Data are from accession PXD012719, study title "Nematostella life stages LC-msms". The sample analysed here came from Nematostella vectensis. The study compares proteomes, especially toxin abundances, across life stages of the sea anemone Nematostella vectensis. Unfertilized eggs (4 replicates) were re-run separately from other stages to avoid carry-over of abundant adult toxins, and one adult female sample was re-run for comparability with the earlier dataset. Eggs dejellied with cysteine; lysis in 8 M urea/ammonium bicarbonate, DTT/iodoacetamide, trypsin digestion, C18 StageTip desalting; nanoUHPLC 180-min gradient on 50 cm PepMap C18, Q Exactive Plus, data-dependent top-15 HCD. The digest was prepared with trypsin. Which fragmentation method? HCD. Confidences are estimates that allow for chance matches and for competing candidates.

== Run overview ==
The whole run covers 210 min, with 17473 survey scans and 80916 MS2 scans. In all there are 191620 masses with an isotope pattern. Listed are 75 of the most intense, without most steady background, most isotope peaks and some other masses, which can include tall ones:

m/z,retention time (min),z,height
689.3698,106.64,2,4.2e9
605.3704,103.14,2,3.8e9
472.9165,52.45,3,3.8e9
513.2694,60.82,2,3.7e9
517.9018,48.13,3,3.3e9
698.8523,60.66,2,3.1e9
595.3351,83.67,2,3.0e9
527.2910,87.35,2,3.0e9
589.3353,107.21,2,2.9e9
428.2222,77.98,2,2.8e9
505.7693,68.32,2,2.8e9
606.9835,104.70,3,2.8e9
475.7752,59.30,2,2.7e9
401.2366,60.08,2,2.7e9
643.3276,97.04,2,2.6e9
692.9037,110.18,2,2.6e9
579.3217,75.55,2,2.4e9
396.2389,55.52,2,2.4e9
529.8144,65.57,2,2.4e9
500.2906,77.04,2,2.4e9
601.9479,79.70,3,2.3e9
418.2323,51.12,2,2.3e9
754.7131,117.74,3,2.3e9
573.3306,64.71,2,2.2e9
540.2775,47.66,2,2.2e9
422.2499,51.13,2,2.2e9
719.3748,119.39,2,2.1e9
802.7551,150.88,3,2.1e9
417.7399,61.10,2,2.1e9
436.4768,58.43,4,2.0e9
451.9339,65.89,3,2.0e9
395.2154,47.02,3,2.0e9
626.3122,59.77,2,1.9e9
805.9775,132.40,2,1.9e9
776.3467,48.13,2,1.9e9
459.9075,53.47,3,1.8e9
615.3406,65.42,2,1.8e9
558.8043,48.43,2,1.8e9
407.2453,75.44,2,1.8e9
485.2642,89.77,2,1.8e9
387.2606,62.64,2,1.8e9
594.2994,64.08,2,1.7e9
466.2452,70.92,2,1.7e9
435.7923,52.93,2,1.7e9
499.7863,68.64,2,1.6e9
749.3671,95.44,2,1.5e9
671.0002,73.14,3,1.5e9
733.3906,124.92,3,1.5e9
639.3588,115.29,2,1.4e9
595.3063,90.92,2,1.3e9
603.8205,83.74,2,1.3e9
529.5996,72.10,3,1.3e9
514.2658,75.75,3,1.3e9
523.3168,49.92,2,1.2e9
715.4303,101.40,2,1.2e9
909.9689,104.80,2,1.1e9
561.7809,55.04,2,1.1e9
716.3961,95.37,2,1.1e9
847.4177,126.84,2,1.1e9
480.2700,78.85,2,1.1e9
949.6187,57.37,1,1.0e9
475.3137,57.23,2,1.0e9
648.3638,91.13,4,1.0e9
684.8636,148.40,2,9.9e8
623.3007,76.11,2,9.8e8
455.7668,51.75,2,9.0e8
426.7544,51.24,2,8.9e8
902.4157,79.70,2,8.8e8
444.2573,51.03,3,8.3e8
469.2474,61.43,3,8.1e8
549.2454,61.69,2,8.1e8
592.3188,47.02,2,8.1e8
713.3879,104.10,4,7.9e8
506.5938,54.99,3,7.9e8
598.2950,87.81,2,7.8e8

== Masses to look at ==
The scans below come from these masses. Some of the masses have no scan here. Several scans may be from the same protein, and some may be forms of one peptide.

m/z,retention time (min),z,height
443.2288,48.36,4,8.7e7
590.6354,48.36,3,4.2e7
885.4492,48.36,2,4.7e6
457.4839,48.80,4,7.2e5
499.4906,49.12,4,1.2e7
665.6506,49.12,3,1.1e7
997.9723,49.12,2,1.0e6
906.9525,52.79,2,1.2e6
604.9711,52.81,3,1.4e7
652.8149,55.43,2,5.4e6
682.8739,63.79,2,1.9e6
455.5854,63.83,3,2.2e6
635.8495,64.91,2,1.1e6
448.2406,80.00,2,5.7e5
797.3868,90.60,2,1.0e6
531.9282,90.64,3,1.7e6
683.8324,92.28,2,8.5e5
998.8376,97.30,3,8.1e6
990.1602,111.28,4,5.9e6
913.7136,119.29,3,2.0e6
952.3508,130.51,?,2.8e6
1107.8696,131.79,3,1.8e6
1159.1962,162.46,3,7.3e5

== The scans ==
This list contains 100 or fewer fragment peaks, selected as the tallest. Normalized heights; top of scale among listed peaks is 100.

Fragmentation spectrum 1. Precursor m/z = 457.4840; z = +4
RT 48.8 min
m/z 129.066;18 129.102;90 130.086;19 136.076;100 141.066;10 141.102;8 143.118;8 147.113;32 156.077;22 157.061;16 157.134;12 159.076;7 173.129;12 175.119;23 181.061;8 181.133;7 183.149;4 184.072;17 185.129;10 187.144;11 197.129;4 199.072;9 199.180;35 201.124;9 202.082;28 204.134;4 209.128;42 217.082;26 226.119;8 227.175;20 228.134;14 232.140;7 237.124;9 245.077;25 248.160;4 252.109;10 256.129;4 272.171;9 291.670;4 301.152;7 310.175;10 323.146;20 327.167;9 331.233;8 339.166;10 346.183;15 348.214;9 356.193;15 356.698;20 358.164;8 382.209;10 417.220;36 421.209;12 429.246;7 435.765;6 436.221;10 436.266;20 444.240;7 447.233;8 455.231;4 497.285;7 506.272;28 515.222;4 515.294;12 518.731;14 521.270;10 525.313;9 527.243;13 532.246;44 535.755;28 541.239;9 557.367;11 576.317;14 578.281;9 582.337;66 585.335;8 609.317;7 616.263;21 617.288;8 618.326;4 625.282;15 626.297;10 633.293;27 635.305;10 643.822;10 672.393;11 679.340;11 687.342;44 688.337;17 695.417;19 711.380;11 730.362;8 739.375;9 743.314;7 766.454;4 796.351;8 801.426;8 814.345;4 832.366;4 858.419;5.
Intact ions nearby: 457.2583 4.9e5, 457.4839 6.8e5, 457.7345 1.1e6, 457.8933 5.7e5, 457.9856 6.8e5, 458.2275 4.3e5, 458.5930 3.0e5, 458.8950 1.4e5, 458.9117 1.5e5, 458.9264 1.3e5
Candidates, best first:
#1 (cam)-SGVYQHTSGSALGGHAIK [leaning, 70%]
#2 something else [doubtful, 30%]
From: Peptidase C1A papain C-terminal domain-containing protein (NEMVEDRAFT_v1g191860, A7SNX0), if the peptide is right
Annotation: 129.102 y1-H2O; 130.086 y1-NH3; 136.076 immonium Y; 147.113 y1; 184.072 b2-H2O; 202.082 b2; 228.134 int LGG; 252.109 int GGH; 291.670 y6(2+); 301.152 b3; 323.146 int GGHA; 331.233 y3; 348.214 y7(2+); 525.313 y5; 582.337 y6; 609.317 y13-H2O(2+); 618.326 y13(2+); 695.417 y7; 766.454 y8

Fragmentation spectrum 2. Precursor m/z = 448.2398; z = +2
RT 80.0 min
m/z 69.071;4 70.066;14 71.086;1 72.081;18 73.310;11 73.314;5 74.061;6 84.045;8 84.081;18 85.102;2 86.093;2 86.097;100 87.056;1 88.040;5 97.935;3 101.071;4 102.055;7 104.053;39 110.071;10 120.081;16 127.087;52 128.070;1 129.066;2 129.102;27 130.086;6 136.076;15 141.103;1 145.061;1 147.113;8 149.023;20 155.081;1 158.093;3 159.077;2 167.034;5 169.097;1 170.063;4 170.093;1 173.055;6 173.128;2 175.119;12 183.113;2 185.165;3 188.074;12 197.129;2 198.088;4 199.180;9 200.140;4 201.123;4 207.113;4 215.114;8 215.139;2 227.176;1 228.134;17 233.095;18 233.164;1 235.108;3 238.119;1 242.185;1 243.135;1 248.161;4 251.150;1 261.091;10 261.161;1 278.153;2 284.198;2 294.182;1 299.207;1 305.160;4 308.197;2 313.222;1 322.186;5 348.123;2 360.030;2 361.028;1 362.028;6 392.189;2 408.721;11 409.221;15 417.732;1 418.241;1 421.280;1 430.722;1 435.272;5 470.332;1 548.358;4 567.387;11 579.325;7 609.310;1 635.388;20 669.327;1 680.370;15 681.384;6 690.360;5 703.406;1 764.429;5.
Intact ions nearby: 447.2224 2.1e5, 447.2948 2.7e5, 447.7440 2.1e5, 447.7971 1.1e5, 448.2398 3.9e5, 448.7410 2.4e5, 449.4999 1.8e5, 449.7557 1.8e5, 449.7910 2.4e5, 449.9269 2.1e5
Candidates, best first:
#1 MESIFIR [fairly confident, 95%]
From: Apple domain-containing protein (NEMVEDRAFT_v1g202370, A7RUJ4)
Annotation: 84.045 immonium E-H2O; 86.097 immonium L/I; 102.055 immonium E; 104.053 immonium M; 120.081 immonium F; 158.093 y1-NH3; 175.119 y1; 233.095 a2; 261.091 b2; 348.123 b3; 418.241 y3-NH3; 435.272 y3; 548.358 y4; 635.388 y5; 764.429 y6

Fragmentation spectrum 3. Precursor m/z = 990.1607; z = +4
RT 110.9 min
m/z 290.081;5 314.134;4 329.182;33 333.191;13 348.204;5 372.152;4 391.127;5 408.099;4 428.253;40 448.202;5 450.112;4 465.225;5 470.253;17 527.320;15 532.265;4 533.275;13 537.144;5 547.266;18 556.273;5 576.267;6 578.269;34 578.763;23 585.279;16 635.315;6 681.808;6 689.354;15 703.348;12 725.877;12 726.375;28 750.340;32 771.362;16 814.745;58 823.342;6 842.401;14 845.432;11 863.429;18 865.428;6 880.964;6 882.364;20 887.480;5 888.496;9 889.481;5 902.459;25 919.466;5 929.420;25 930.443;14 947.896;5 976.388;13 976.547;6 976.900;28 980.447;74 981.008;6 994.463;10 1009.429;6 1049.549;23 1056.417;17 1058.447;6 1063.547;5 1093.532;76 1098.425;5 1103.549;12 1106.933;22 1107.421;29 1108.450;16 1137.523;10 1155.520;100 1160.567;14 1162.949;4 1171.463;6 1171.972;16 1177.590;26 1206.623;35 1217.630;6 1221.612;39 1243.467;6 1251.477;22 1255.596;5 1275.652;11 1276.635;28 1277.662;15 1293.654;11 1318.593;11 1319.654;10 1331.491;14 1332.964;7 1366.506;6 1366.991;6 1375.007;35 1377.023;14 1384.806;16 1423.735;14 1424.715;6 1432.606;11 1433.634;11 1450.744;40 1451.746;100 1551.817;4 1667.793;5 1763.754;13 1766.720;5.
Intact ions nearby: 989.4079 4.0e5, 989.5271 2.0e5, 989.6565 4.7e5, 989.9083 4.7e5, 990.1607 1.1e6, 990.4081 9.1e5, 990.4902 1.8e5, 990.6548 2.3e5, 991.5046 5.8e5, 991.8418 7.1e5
Candidates, best first:
#1 VMPHISAEDLLSC(cam)C(cam)ETC(cam)GMGC(cam)NGGYPESAWDHWK picked at isotope +3 [confident, 99%]
From: Peptidase C1A papain C-terminal domain-containing protein (NEMVEDRAFT_v1g191860, A7SNX0)
Annotation: 290.081 int C(cam)E; 314.134 int PES; 333.191 y2; 348.204 int PHI; 391.127 int C(cam)ET; 408.099 int SC(cam)C(cam); 450.112 int C(cam)C(cam)E; 465.225 b4; 470.253 y3; 537.144 int SC(cam)C(cam)E; 547.266 b10(2+); 578.269 y9(2+); 585.279 y4; 635.315 int PHISAE; 771.362 y5; 842.401 y6; 865.428 b8; 882.364 y15(2+); 929.420 y7; 947.896 y16(2+); 976.388 y17(2+); 980.447 b9; 1056.417 y18(2+); 1093.532 b10; 1098.425 y19-NH3(2+); 1106.933 y19(2+); 1137.523 y9-H2O; 1155.520 y9; 1162.949 y20-NH3(2+); 1171.463 y20(2+); 1171.972 y20(2+) iso1; 1206.623 b11; 1251.477 y21(2+); 1275.652 b12-H2O; 1293.654 b12; 1318.593 y10; 1331.491 y22(2+); 1366.506 y23-NH3(2+); 1375.007 y23(2+); 1432.606 y12; 1763.754 y15

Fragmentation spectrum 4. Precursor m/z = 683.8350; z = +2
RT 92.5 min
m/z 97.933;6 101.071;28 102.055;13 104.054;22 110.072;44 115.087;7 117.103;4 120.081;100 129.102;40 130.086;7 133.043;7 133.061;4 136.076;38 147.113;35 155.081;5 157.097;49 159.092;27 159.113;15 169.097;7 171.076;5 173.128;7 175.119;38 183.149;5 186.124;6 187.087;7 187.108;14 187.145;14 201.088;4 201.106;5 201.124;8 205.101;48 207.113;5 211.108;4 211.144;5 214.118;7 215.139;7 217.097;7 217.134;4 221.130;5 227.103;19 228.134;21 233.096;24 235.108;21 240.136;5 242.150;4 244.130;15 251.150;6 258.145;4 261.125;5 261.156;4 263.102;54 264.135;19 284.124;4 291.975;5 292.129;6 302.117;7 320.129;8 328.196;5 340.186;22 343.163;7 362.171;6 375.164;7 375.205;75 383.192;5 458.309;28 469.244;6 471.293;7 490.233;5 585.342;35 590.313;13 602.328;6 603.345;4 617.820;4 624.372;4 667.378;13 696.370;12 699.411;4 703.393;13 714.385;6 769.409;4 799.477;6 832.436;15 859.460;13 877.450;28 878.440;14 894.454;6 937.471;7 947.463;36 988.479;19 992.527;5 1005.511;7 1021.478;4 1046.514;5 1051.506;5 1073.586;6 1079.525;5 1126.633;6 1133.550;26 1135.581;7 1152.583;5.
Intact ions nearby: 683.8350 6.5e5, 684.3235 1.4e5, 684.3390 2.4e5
Candidates, best first:
#1 FDVQYEPLPMK [fairly confident, 90%]
From: Uncharacterized protein (NEMVEDRAFT_v1g246084, A7SLS7)
Annotation: 101.071 immonium Q; 102.055 immonium E; 104.054 immonium M; 120.081 immonium F; 129.102 y1-H2O; 130.086 y1-NH3; 136.076 immonium Y; 147.113 y1; 235.108 a2; 261.125 y2-NH3; 263.102 b2; 340.186 int EPL; 343.163 int DVQ; 362.171 b3; 375.205 y3; 490.233 b4; 585.342 y5; 696.370 y6-H2O; 714.385 y6; 877.450 y7; 988.479 y8-NH3; 1005.511 y8

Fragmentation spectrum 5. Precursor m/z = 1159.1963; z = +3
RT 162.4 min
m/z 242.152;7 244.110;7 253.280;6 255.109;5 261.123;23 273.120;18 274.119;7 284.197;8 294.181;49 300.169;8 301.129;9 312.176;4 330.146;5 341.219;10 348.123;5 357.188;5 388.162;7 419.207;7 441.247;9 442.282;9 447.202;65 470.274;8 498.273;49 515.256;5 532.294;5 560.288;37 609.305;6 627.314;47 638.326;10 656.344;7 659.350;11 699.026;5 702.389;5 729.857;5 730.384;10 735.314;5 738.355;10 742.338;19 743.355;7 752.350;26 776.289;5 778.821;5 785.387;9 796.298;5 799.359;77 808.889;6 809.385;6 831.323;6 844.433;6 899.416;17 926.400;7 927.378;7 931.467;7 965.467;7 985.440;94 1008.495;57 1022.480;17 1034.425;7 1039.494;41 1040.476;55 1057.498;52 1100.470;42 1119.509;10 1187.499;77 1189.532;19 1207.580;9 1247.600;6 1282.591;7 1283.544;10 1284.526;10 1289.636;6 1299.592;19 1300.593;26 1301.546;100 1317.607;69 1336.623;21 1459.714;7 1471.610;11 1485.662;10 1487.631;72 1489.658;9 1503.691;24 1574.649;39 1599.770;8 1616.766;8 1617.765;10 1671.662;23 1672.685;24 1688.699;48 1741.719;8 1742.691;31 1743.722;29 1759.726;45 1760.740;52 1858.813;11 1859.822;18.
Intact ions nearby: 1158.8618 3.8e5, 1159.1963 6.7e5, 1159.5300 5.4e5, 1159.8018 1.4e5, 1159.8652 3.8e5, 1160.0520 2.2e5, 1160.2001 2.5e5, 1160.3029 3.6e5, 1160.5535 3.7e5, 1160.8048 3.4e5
Candidates, best first:
#1 ILGWGEENGTPYWLVANSWNSDWGDEGFFK picked at isotope +1 [confident, 99%]
From: Peptidase C1A papain C-terminal domain-containing protein (NEMVEDRAFT_v1g191860, A7SNX0)
Annotation: 244.110 int GW; 255.109 int NGT-H2O; 261.123 int PY; 273.120 int NGT; 274.119 int SW; 284.197 b3; 294.181 y2; 300.169 int WL; 301.129 int WN; 388.162 int NSW; 441.247 y3; 442.282 a4; 447.202 int PYW; 470.274 b4; 498.273 y4; 560.288 int PYWL; 609.305 y5-H2O; 627.314 y5; 638.326 b6-H2O; 656.344 b6; 659.350 int PYWLV; 735.314 y12-H2O(2+); 742.338 y6; 778.821 y13-H2O(2+); 785.387 b7; 799.359 y7; 899.416 b8; 985.440 y8; 1039.494 b10-H2O; 1040.476 b10-NH3; 1057.498 b10; 1100.470 y9; 1187.499 y10; 1283.544 y11-H2O; 1284.526 y11-NH3; 1299.592 b12-H2O; 1300.593 b12-NH3; 1301.546 y11; 1317.607 b12; 1485.662 b13-H2O; 1487.631 y12; 1503.691 b13; 1574.649 y13; 1599.770 b14-NH3; 1616.766 b14; 1617.765 b14 iso1; 1671.662 y14-NH3; 1688.699 y14; 1741.719 y15-H2O; 1742.691 y15-NH3; 1759.726 y15; 1760.740 y15 iso1; 1858.813 y16; 1859.822 y16 iso1

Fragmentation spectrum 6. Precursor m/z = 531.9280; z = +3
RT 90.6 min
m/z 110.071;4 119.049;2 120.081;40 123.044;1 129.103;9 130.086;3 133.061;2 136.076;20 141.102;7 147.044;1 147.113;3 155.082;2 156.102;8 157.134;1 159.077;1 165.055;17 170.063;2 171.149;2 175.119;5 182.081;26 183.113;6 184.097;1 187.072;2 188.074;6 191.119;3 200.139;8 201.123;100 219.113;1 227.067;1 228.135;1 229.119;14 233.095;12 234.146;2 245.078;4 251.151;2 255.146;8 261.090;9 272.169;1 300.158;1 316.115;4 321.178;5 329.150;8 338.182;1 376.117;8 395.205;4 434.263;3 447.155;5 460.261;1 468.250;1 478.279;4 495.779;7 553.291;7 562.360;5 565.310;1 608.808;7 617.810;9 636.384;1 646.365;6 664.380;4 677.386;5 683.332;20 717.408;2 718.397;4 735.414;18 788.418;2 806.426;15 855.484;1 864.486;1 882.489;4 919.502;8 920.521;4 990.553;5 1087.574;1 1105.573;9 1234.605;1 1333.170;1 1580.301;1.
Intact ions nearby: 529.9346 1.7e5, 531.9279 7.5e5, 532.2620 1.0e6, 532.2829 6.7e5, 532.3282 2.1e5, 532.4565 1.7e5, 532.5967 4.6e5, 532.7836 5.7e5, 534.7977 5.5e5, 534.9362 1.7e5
Candidates, best first:
#1 DIMEDAIEDKLSSK [confident, 99%]
From: Syntaxin binding protein 1 (NEMVEDRAFT_v1g98056, A7RYS1)
Annotation: 129.103 y1-H2O; 130.086 y1-NH3; 147.113 y1; 159.077 int DA-CO; 187.072 int DA; 201.123 a2; 227.067 int ED-H2O; 229.119 b2; 233.095 int ME-CO; 234.146 y2; 245.078 int ED; 261.090 int ME; 300.158 int DAI; 316.115 int EDA; 321.178 y3; 376.117 int MED; 395.205 y7-NH3(2+); 434.263 y4; 447.155 int MEDA; 460.261 y8(2+); 495.779 y9(2+); 553.291 y10(2+); 562.360 y5; 608.808 y11-H2O(2+); 617.810 y11(2+); 677.386 y6; 683.332 y12(2+); 788.418 y7-H2O; 806.426 y7; 919.502 y8; 990.553 y9; 1087.574 y10-H2O; 1105.573 y10; 1234.605 y11

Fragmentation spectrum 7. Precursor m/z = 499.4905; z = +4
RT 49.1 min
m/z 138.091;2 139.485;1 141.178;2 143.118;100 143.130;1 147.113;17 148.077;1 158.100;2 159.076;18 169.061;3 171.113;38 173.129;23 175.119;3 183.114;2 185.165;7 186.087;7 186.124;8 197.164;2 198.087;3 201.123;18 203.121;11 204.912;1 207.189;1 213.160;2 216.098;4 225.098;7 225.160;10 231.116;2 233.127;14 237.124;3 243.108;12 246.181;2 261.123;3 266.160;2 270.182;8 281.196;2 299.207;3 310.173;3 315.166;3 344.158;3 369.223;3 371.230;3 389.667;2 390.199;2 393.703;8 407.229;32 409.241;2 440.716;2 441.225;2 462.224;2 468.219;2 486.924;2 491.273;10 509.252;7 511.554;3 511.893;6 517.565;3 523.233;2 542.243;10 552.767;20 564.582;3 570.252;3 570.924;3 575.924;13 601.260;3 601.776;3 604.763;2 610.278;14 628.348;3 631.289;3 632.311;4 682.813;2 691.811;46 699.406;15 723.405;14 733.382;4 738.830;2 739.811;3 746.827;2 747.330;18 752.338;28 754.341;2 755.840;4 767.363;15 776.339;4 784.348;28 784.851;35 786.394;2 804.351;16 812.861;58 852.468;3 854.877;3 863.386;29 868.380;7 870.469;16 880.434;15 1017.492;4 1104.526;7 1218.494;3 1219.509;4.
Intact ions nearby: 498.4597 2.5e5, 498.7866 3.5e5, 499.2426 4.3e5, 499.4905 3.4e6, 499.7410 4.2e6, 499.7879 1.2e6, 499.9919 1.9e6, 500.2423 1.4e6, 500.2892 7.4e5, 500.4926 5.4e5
Candidates, best first:
#1 GLVTGGQYDSHKGC(cam)QPYK [confident, 99%]
From: Peptidase C1A papain C-terminal domain-containing protein (NEMVEDRAFT_v1g191860, A7SNX0)
Annotation: 143.118 a2; 147.113 y1; 159.076 int TG; 171.113 b2; 173.129 int VT-CO; 183.114 int VT-H2O; 185.165 int LV-CO; 186.087 int GQ; 186.124 int KG; 198.087 int TGG-H2O; 201.123 int VT; 213.160 int LV; 216.098 int TGG; 225.098 int SH; 233.127 int PY-CO; 243.108 int GGQ; 261.123 int PY; 266.160 int HK; 270.182 b3; 310.173 y2; 315.166 int VTGG; 344.158 int TGGQ; 371.230 b4; 390.199 y3-NH3; 407.229 y3; 440.716 y7(2+); 468.219 int DSHK; 509.252 y8(2+); 523.233 y13(3+); 542.243 y14(3+); 552.767 y9(2+); 575.924 y15(3+); 610.278 y10(2+); 691.811 y11(2+); 747.330 y12-NH3(2+); 752.338 y6; 755.840 y12(2+); 784.348 y13(2+); 784.851 y13(2+) iso1; 804.351 y14-NH3(2+); 812.861 y14(2+); 854.877 y15-NH3(2+); 863.386 y15(2+); 880.434 y7; 1017.492 y8; 1104.526 y9

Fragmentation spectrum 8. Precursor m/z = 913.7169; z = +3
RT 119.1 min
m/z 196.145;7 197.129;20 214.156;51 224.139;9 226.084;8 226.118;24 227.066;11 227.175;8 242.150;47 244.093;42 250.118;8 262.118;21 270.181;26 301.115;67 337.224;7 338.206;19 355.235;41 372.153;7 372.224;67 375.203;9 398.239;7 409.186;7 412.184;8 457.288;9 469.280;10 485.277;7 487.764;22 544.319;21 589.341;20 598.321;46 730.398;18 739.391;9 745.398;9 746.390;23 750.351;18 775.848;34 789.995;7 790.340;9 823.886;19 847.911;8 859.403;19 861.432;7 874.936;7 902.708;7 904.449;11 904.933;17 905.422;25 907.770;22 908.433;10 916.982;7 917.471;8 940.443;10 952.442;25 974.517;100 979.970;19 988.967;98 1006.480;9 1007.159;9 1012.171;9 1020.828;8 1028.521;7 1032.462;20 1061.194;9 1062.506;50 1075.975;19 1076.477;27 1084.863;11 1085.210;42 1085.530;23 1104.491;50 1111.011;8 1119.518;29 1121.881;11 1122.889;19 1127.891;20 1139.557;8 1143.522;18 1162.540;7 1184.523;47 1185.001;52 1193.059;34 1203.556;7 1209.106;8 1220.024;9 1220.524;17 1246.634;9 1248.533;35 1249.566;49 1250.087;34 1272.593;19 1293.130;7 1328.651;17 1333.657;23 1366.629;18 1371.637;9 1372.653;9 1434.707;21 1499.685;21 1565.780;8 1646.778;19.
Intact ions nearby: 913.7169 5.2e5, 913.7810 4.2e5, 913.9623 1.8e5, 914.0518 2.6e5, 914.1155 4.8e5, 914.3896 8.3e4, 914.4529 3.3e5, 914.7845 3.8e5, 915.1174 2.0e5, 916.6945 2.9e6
Candidates, best first:
#1 DQGAC(cam)GSC(cam)WAFGAVEAMSDRYC(cam)IK [confident, 99%]
From: Peptidase C1A papain C-terminal domain-containing protein (NEMVEDRAFT_v1g191860, A7SNX0)
Annotation: 226.084 b2-H2O; 227.066 b2-NH3; 244.093 b2; 301.115 b3; 372.153 b4; 375.203 int FGAV; 739.391 y5; 750.351 y13(2+); 823.886 y14(2+); 859.403 y15(2+); 952.442 y16(2+); 1032.462 y17(2+); 1075.975 y18(2+); 1076.477 y18(2+) iso1; 1104.491 y19(2+); 1143.522 y9; 1220.024 y21(2+); 1220.524 y21(2+) iso1; 1248.533 y22(2+); 1371.637 y11; 1499.685 y13; 1646.778 y14

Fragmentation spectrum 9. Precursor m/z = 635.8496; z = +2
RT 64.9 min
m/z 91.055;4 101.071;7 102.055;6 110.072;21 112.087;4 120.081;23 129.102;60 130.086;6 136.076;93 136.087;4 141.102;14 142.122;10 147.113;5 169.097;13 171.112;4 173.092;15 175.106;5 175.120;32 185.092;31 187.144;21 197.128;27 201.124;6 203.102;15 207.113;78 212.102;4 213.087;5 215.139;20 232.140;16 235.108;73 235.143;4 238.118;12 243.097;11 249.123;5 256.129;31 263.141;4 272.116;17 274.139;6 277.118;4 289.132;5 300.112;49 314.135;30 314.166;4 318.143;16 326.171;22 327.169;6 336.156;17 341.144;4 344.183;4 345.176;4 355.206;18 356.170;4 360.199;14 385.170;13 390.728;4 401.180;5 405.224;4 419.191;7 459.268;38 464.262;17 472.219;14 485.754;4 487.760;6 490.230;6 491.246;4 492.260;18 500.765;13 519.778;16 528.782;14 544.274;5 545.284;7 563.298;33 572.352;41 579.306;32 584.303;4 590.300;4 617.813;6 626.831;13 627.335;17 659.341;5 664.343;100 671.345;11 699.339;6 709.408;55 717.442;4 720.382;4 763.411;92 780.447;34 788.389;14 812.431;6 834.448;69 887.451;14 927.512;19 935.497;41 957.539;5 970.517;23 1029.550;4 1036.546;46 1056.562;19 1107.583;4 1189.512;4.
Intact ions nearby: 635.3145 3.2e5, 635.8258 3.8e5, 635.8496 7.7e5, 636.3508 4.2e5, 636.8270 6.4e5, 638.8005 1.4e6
Candidates, best first:
#1 LTEFAHIVQGR [confident, 99%]
From: Syntaxin binding protein 1 (NEMVEDRAFT_v1g98056, A7RYS1)
Annotation: 101.071 immonium Q; 102.055 immonium E; 110.072 immonium H; 112.087 immonium R-NH3; 120.081 immonium F; 175.120 y1; 187.144 a2; 197.128 b2-H2O; 215.139 b2; 232.140 y2; 326.171 b3-H2O; 344.183 b3; 355.206 y6(2+); 356.170 int FAH; 360.199 y3; 390.728 y7(2+); 459.268 y4; 464.262 y8(2+); 491.246 b4; 519.778 y9-H2O(2+); 528.782 y9(2+); 544.274 b5-H2O; 572.352 y5; 579.306 y10(2+); 627.335 prec-NH3(2+); 699.339 b6; 709.408 y6; 763.411 y7-NH3; 780.447 y7; 812.431 b7; 927.512 y8; 1056.562 y9
Probable co-eluting peptide: YATTAVTASVMR (2+), giving 235.108 b2; 336.156 b3; 492.260 y4; 563.298 y5; 664.343 y6; 834.448 y8; 935.497 y9; 1036.546 y10; 1107.583 y11

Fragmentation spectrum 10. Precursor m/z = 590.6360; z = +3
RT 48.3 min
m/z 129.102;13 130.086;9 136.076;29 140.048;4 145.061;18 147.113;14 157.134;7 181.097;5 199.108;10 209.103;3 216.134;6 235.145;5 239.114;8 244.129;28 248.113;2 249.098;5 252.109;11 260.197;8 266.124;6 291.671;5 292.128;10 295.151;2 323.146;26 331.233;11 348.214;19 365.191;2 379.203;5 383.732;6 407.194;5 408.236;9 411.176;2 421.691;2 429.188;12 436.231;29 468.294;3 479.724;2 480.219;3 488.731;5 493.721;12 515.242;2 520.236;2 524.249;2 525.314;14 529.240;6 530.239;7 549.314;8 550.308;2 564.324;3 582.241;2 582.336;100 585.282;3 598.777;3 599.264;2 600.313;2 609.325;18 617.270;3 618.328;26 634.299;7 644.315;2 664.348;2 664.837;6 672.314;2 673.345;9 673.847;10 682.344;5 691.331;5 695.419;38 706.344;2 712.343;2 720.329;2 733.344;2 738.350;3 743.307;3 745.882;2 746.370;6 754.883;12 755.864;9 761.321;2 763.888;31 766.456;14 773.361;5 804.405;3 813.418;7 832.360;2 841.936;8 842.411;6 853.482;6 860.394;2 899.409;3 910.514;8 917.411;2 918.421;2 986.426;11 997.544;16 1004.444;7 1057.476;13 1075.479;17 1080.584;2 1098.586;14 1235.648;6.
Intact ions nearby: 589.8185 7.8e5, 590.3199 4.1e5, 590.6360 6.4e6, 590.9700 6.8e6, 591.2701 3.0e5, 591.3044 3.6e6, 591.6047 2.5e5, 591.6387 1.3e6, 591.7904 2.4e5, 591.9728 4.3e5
Candidates, best first:
#1 SGVYQHTSGSALGGHAIK [confident, 99%]
From: Peptidase C1A papain C-terminal domain-containing protein (NEMVEDRAFT_v1g191860, A7SNX0)
Annotation: 129.102 y1-H2O; 130.086 y1-NH3; 136.076 immonium Y; 145.061 b2; 147.113 y1; 209.103 int HA; 216.134 a3; 239.114 int HT; 244.129 b3; 252.109 int GGH; 260.197 y2; 266.124 int QH; 291.671 y6(2+); 292.128 int YQ; 323.146 int GGHA; 331.233 y3; 348.214 y7(2+); 365.191 int LGGH; 383.732 y8(2+); 407.194 b4; 421.691 b8-H2O(2+); 429.188 int YQH; 468.294 y4; 493.721 b10-H2O(2+); 525.314 y5; 529.240 b11-H2O(2+); 530.239 int YQHT; 582.336 y6; 609.325 y13-H2O(2+); 618.328 y13(2+); 644.315 a6; 672.314 b6; 673.345 y14-H2O(2+); 673.847 y14-NH3(2+); 695.419 y7; 720.329 b15(2+); 754.883 y15-H2O(2+); 763.888 y15(2+); 766.456 y8; 773.361 b7; 813.418 y16(2+); 841.936 y17(2+); 853.482 y9; 860.394 b8; 899.409 b9-H2O; 910.514 y10; 917.411 b9; 918.421 b9 iso1; 986.426 b10-H2O; 997.544 y11; 1004.444 b10; 1057.476 b11-H2O; 1075.479 b11; 1080.584 y12-H2O; 1098.586 y12; 1235.648 y13

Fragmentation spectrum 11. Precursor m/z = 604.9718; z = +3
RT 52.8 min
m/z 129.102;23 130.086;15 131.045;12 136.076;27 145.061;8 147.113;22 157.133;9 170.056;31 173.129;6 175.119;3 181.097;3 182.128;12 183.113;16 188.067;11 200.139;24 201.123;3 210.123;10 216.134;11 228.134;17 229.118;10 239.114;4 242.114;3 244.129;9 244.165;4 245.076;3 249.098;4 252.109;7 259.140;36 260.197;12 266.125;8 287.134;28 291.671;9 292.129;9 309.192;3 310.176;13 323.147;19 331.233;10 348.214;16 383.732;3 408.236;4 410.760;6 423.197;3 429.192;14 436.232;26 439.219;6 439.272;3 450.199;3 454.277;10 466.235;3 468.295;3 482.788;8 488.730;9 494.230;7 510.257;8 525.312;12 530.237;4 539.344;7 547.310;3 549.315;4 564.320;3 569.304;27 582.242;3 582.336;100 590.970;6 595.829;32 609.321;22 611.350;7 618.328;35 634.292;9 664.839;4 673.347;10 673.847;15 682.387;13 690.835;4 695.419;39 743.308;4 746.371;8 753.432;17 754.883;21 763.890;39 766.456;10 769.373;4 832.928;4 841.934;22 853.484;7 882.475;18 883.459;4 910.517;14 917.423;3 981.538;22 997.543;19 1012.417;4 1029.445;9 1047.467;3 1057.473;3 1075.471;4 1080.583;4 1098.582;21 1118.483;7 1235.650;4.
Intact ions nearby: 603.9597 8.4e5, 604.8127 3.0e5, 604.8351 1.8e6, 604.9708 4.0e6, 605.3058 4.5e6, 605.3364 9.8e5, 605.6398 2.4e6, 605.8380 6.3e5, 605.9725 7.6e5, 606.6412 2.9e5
Compared with scan 10, this peptide measures about 43.01 Da heavier. Shared peaks include that scan's y9, y10, y11, y12, y13, y13(2+), y15(2+) and y17(2+). Shifted by that mass: that scan's b2 to 188.067, b3 to 287.134, b4 to 450.199, b11 to 1118.483.
Candidates, best first:
#1 (carb)-SGVYQHTSGSALGGHAIK [fairly confident, 90%]
From: Peptidase C1A papain C-terminal domain-containing protein (NEMVEDRAFT_v1g191860, A7SNX0)
Annotation: 129.102 y1-H2O; 130.086 y1-NH3; 131.045 b1; 136.076 immonium Y; 145.061 int SG; 147.113 y1; 170.056 b2-H2O; 188.067 b2; 228.134 int LGG; 239.114 int HT; 252.109 int GGH; 259.140 a3; 260.197 y2; 266.125 int QH; 287.134 b3; 291.671 y6(2+); 292.129 int YQ; 323.147 int GGHA; 331.233 y3; 348.214 y7(2+); 383.732 y8(2+); 450.199 b4; 468.295 y4; 525.312 y5; 530.237 int YQHT; 582.336 y6; 609.321 y13-H2O(2+); 618.328 y13(2+); 673.347 y14-H2O(2+); 673.847 y14-NH3(2+); 695.419 y7; 754.883 y15-H2O(2+); 763.890 y15(2+); 766.456 y8; 832.928 y17-H2O(2+); 841.934 y17(2+); 853.484 y9; 910.517 y10; 997.543 y11; 1029.445 b10-H2O; 1080.583 y12-H2O; 1098.582 y12; 1118.483 b11; 1235.650 y13

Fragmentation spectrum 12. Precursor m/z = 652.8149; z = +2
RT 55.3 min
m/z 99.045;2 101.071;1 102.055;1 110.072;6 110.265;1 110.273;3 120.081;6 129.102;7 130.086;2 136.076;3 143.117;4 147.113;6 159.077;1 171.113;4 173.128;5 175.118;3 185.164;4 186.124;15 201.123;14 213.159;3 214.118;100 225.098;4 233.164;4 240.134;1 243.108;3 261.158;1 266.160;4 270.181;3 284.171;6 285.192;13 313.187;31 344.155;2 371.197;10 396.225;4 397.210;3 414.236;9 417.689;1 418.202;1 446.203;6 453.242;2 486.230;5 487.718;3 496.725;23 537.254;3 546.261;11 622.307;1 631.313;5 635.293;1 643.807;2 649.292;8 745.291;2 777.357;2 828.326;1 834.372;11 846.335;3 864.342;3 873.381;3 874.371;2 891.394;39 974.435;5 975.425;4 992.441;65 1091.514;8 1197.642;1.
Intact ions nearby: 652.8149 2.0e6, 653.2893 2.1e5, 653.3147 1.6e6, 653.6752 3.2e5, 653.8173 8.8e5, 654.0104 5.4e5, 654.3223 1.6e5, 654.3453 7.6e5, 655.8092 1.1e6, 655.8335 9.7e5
Candidates, best first:
#1 (carb)-GLVTGGQYDSHK [fairly confident, 85%]
#2 something else [doubtful, 15%]
From: Peptidase C1A papain C-terminal domain-containing protein (NEMVEDRAFT_v1g191860, A7SNX0)
Annotation: 101.071 immonium Q; 110.072 immonium H; 129.102 y1-H2O; 130.086 y1-NH3; 136.076 immonium Y; 147.113 y1; 159.077 int TG; 173.128 int VT-CO; 185.164 int LV-CO; 186.124 a2; 201.123 int VT; 213.159 int LV; 214.118 b2; 225.098 int SH; 243.108 int GGQ; 266.160 y2-H2O; 284.171 y2; 285.192 a3; 313.187 b3; 344.155 int TGGQ; 396.225 b4-H2O; 414.236 b4; 417.689 y7(2+); 446.203 y8(2+); 453.242 b5-H2O; 486.230 y4; 487.718 y9-H2O(2+); 496.725 y9(2+); 537.254 y10-H2O(2+); 546.261 y10(2+); 643.807 prec-H2O(2+); 649.292 y5; 777.357 y6; 834.372 y7; 873.381 y8-H2O; 874.371 y8-NH3; 891.394 y8; 974.435 y9-H2O; 992.441 y9; 1091.514 y10

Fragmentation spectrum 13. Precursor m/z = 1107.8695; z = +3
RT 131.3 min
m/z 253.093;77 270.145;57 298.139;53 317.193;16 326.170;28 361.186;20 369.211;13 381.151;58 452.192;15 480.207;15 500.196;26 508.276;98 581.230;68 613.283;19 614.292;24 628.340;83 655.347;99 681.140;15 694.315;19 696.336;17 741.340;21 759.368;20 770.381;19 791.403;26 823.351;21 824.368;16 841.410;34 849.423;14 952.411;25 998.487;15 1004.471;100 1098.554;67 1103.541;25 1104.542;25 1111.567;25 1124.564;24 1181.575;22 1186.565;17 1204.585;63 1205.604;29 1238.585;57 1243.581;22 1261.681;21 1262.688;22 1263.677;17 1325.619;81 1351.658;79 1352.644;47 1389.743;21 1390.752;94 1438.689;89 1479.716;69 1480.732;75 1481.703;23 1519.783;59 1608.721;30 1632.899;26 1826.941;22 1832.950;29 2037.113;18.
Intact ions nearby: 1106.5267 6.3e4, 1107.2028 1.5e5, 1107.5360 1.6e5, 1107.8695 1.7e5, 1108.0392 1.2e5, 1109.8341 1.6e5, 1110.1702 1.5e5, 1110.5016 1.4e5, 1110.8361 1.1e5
Candidates, best first:
#1 SDPAEIQKEIMTNGPVEGAFTVYADFPTYK picked at isotope +3 [leaning, 70%]
#2 SDPAEIQKEIMTN(deam)GPVEGAFTVYADFPTYK picked at isotope +2 [doubtful, 20%]
The 1 Da shift has two readings: isotope or deamidation.
From: Peptidase C1A papain C-terminal domain-containing protein (NEMVEDRAFT_v1g191860, A7SNX0)
Annotation for the leading candidate: 298.139 int PAE; 326.170 int PVE; 500.196 b5; 508.276 y4; 613.283 b6; 614.292 b6 iso1; 655.347 y5; 741.340 b7; 770.381 y6; 841.410 y7; 998.487 b9; 1004.471 y8; 1103.541 y9; 1104.542 y9 iso1; 1111.567 b10; 1204.585 y10; 1351.658 y11; 1479.716 y13

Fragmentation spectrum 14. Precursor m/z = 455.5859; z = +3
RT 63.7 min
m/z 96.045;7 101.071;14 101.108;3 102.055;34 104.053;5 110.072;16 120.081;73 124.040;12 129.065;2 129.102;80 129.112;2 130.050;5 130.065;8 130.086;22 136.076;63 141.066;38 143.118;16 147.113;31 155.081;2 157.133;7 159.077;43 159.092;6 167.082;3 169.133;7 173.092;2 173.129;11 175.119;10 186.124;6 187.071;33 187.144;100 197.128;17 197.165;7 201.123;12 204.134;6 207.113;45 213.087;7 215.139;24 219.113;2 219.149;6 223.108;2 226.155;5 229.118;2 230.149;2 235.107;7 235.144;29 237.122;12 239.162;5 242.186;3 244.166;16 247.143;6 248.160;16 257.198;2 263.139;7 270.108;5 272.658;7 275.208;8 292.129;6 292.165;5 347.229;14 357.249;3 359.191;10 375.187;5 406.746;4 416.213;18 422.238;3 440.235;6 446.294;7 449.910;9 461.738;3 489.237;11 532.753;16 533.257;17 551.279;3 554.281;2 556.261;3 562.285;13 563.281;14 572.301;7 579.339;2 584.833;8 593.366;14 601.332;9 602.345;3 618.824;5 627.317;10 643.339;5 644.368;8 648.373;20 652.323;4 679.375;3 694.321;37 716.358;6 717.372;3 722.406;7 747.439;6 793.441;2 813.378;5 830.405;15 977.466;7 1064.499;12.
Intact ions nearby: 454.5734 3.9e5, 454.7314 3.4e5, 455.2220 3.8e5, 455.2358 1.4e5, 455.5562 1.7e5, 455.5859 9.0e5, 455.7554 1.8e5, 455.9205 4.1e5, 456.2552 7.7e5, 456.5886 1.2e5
Candidates, best first:
#1 KISDEIKEFAGK [fairly confident, 90%]
From: Syntaxin binding protein 1 (NEMVEDRAFT_v1g98056, A7RYS1)
Annotation: 101.108 a1; 102.055 immonium E; 120.081 immonium F; 129.102 y1-H2O; 130.086 y1-NH3; 147.113 y1; 186.124 y2-H2O; 204.134 y2; 242.186 b2; 422.238 y4; 449.910 prec-NH3(3+); 551.279 y5; 556.261 b5-NH3; 562.285 y10(2+); 572.301 b10-H2O(2+); 618.824 y11(2+); 679.375 y6
Probable co-eluting peptide: GEISFNDYYKK (3+), giving 187.071 b2; 275.208 y2; 601.332 y4; 716.358 y5; 830.405 y6; 977.466 y7; 1064.499 y8

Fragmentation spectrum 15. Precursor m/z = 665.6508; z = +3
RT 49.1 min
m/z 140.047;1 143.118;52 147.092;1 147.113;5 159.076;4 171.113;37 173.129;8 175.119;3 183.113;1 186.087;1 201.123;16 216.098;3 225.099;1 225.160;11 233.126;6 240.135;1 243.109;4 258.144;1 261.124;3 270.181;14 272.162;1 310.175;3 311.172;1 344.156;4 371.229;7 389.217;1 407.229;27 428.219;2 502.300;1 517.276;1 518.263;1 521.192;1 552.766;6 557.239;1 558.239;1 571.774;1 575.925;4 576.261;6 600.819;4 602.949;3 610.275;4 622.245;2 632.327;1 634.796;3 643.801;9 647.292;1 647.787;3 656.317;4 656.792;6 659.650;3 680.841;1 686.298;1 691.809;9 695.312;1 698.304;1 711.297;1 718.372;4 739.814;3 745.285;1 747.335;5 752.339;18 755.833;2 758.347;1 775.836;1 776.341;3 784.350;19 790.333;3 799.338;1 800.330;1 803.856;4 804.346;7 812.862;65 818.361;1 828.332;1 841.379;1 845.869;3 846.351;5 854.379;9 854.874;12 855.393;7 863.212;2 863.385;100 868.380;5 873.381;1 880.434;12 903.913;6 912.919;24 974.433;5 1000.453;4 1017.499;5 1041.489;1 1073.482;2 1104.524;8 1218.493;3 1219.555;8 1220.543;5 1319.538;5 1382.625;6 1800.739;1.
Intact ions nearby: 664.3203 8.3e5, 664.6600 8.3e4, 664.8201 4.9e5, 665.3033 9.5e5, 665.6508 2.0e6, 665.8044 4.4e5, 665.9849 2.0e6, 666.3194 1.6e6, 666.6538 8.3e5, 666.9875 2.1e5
Same neutral mass as scan 7, at another charge and at about the same time. Shared peaks include scan 7's y9(2+), y10(2+), y11(2+), y12(2+), y13(2+), y14(2+), y15(2+) and y15(3+).
Candidates, best first:
#1 GLVTGGQYDSHKGC(cam)QPYK [confident, 99%]
From: Peptidase C1A papain C-terminal domain-containing protein (NEMVEDRAFT_v1g191860, A7SNX0)
Annotation: 143.118 a2; 147.113 y1; 159.076 int TG; 171.113 b2; 173.129 int VT-CO; 183.113 int VT-H2O; 186.087 int GQ; 201.123 int VT; 216.098 int TGG; 225.099 int SH; 233.126 int PY-CO; 240.135 int VTG-H2O; 243.109 int GGQ; 258.144 int VTG; 261.124 int PY; 270.181 b3; 310.175 y2; 344.156 int TGGQ; 371.229 b4; 389.217 y3-H2O; 407.229 y3; 517.276 y4-H2O; 518.263 y4-NH3; 552.766 y9(2+); 575.925 y15(3+); 576.261 y15(3+) iso1; 610.275 y10(2+); 659.650 prec-H2O(3+); 691.809 y11(2+); 695.312 y5; 752.339 y6; 755.833 y12(2+); 775.836 y13-NH3(2+); 784.350 y13(2+); 803.856 y14-H2O(2+); 804.346 y14-NH3(2+); 812.862 y14(2+); 854.379 y15-H2O(2+); 854.874 y15-NH3(2+); 863.385 y15(2+); 880.434 y7; 903.913 y16-H2O(2+); 912.919 y16(2+); 1017.499 y8; 1104.524 y9; 1219.555 y10; 1382.625 y11

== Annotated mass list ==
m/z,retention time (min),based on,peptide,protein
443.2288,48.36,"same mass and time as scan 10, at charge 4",SGVYQHTSGSALGGHAIK,Peptidase C1A papain C-terminal domain-containing protein (A7SNX0)
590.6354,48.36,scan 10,SGVYQHTSGSALGGHAIK,Peptidase C1A papain C-terminal domain-containing protein (A7SNX0)
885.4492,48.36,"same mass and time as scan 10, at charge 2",SGVYQHTSGSALGGHAIK,Peptidase C1A papain C-terminal domain-containing protein (A7SNX0)
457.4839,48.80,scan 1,(cam)-SGVYQHTSGSALGGHAIK (uncertain),"Peptidase C1A papain C-terminal domain-containing protein (A7SNX0), if the peptide is right"
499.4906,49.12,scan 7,GLVTGGQYDSHKGC(cam)QPYK,Peptidase C1A papain C-terminal domain-containing protein (A7SNX0)
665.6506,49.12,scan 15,GLVTGGQYDSHKGC(cam)QPYK,Peptidase C1A papain C-terminal domain-containing protein (A7SNX0)
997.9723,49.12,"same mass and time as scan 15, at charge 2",GLVTGGQYDSHKGC(cam)QPYK,Peptidase C1A papain C-terminal domain-containing protein (A7SNX0)
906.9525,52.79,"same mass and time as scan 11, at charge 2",(carb)-SGVYQHTSGSALGGHAIK,Peptidase C1A papain C-terminal domain-containing protein (A7SNX0)
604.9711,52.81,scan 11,(carb)-SGVYQHTSGSALGGHAIK,Peptidase C1A papain C-terminal domain-containing protein (A7SNX0)
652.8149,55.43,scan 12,(carb)-GLVTGGQYDSHK,Peptidase C1A papain C-terminal domain-containing protein (A7SNX0)
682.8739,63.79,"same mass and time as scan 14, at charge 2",KISDEIKEFAGK,Syntaxin binding protein 1 (A7RYS1)
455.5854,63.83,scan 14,KISDEIKEFAGK,Syntaxin binding protein 1 (A7RYS1)
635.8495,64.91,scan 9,LTEFAHIVQGR,Syntaxin binding protein 1 (A7RYS1)
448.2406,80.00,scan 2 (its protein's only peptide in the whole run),MESIFIR,Apple domain-containing protein (A7RUJ4) (rests on one peptide)
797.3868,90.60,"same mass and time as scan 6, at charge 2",DIMEDAIEDKLSSK,Syntaxin binding protein 1 (A7RYS1)
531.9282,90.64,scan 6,DIMEDAIEDKLSSK,Syntaxin binding protein 1 (A7RYS1)
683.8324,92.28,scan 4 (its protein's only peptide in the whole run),FDVQYEPLPMK,Uncharacterized protein (A7SLS7) (rests on one peptide)
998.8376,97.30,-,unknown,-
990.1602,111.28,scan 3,VMPHISAEDLLSC(cam)C(cam)ETC(cam)GMGC(cam)NGGYPESAWDHWK picked at isotope +3,Peptidase C1A papain C-terminal domain-containing protein (A7SNX0)
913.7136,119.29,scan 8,DQGAC(cam)GSC(cam)WAFGAVEAMSDRYC(cam)IK,Peptidase C1A papain C-terminal domain-containing protein (A7SNX0)
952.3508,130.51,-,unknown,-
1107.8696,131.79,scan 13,SDPAEIQKEIMTNGPVEGAFTVYADFPTYK picked at isotope +3 (uncertain),Peptidase C1A papain C-terminal domain-containing protein (A7SNX0)
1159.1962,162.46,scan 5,ILGWGEENGTPYWLVANSWNSDWGDEGFFK picked at isotope +1,Peptidase C1A papain C-terminal domain-containing protein (A7SNX0)

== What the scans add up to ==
- Scans 3, 5, 7, 8, 10, 11, 12, 13 and 15: 7 peptides of Peptidase C1A papain C-terminal domain-containing protein (NEMVEDRAFT_v1g191860, A7SNX0). These scans cover residues 25-48, 53-86, 89-106 and 157-234 of its 259 residues. Scan 1 may belong here too.
- Scans 6, 9 and 14: 3 peptides of Syntaxin binding protein 1 (NEMVEDRAFT_v1g98056, A7RYS1). These scans cover residues 166-176, 276-287 and 456-469 of its 545 residues.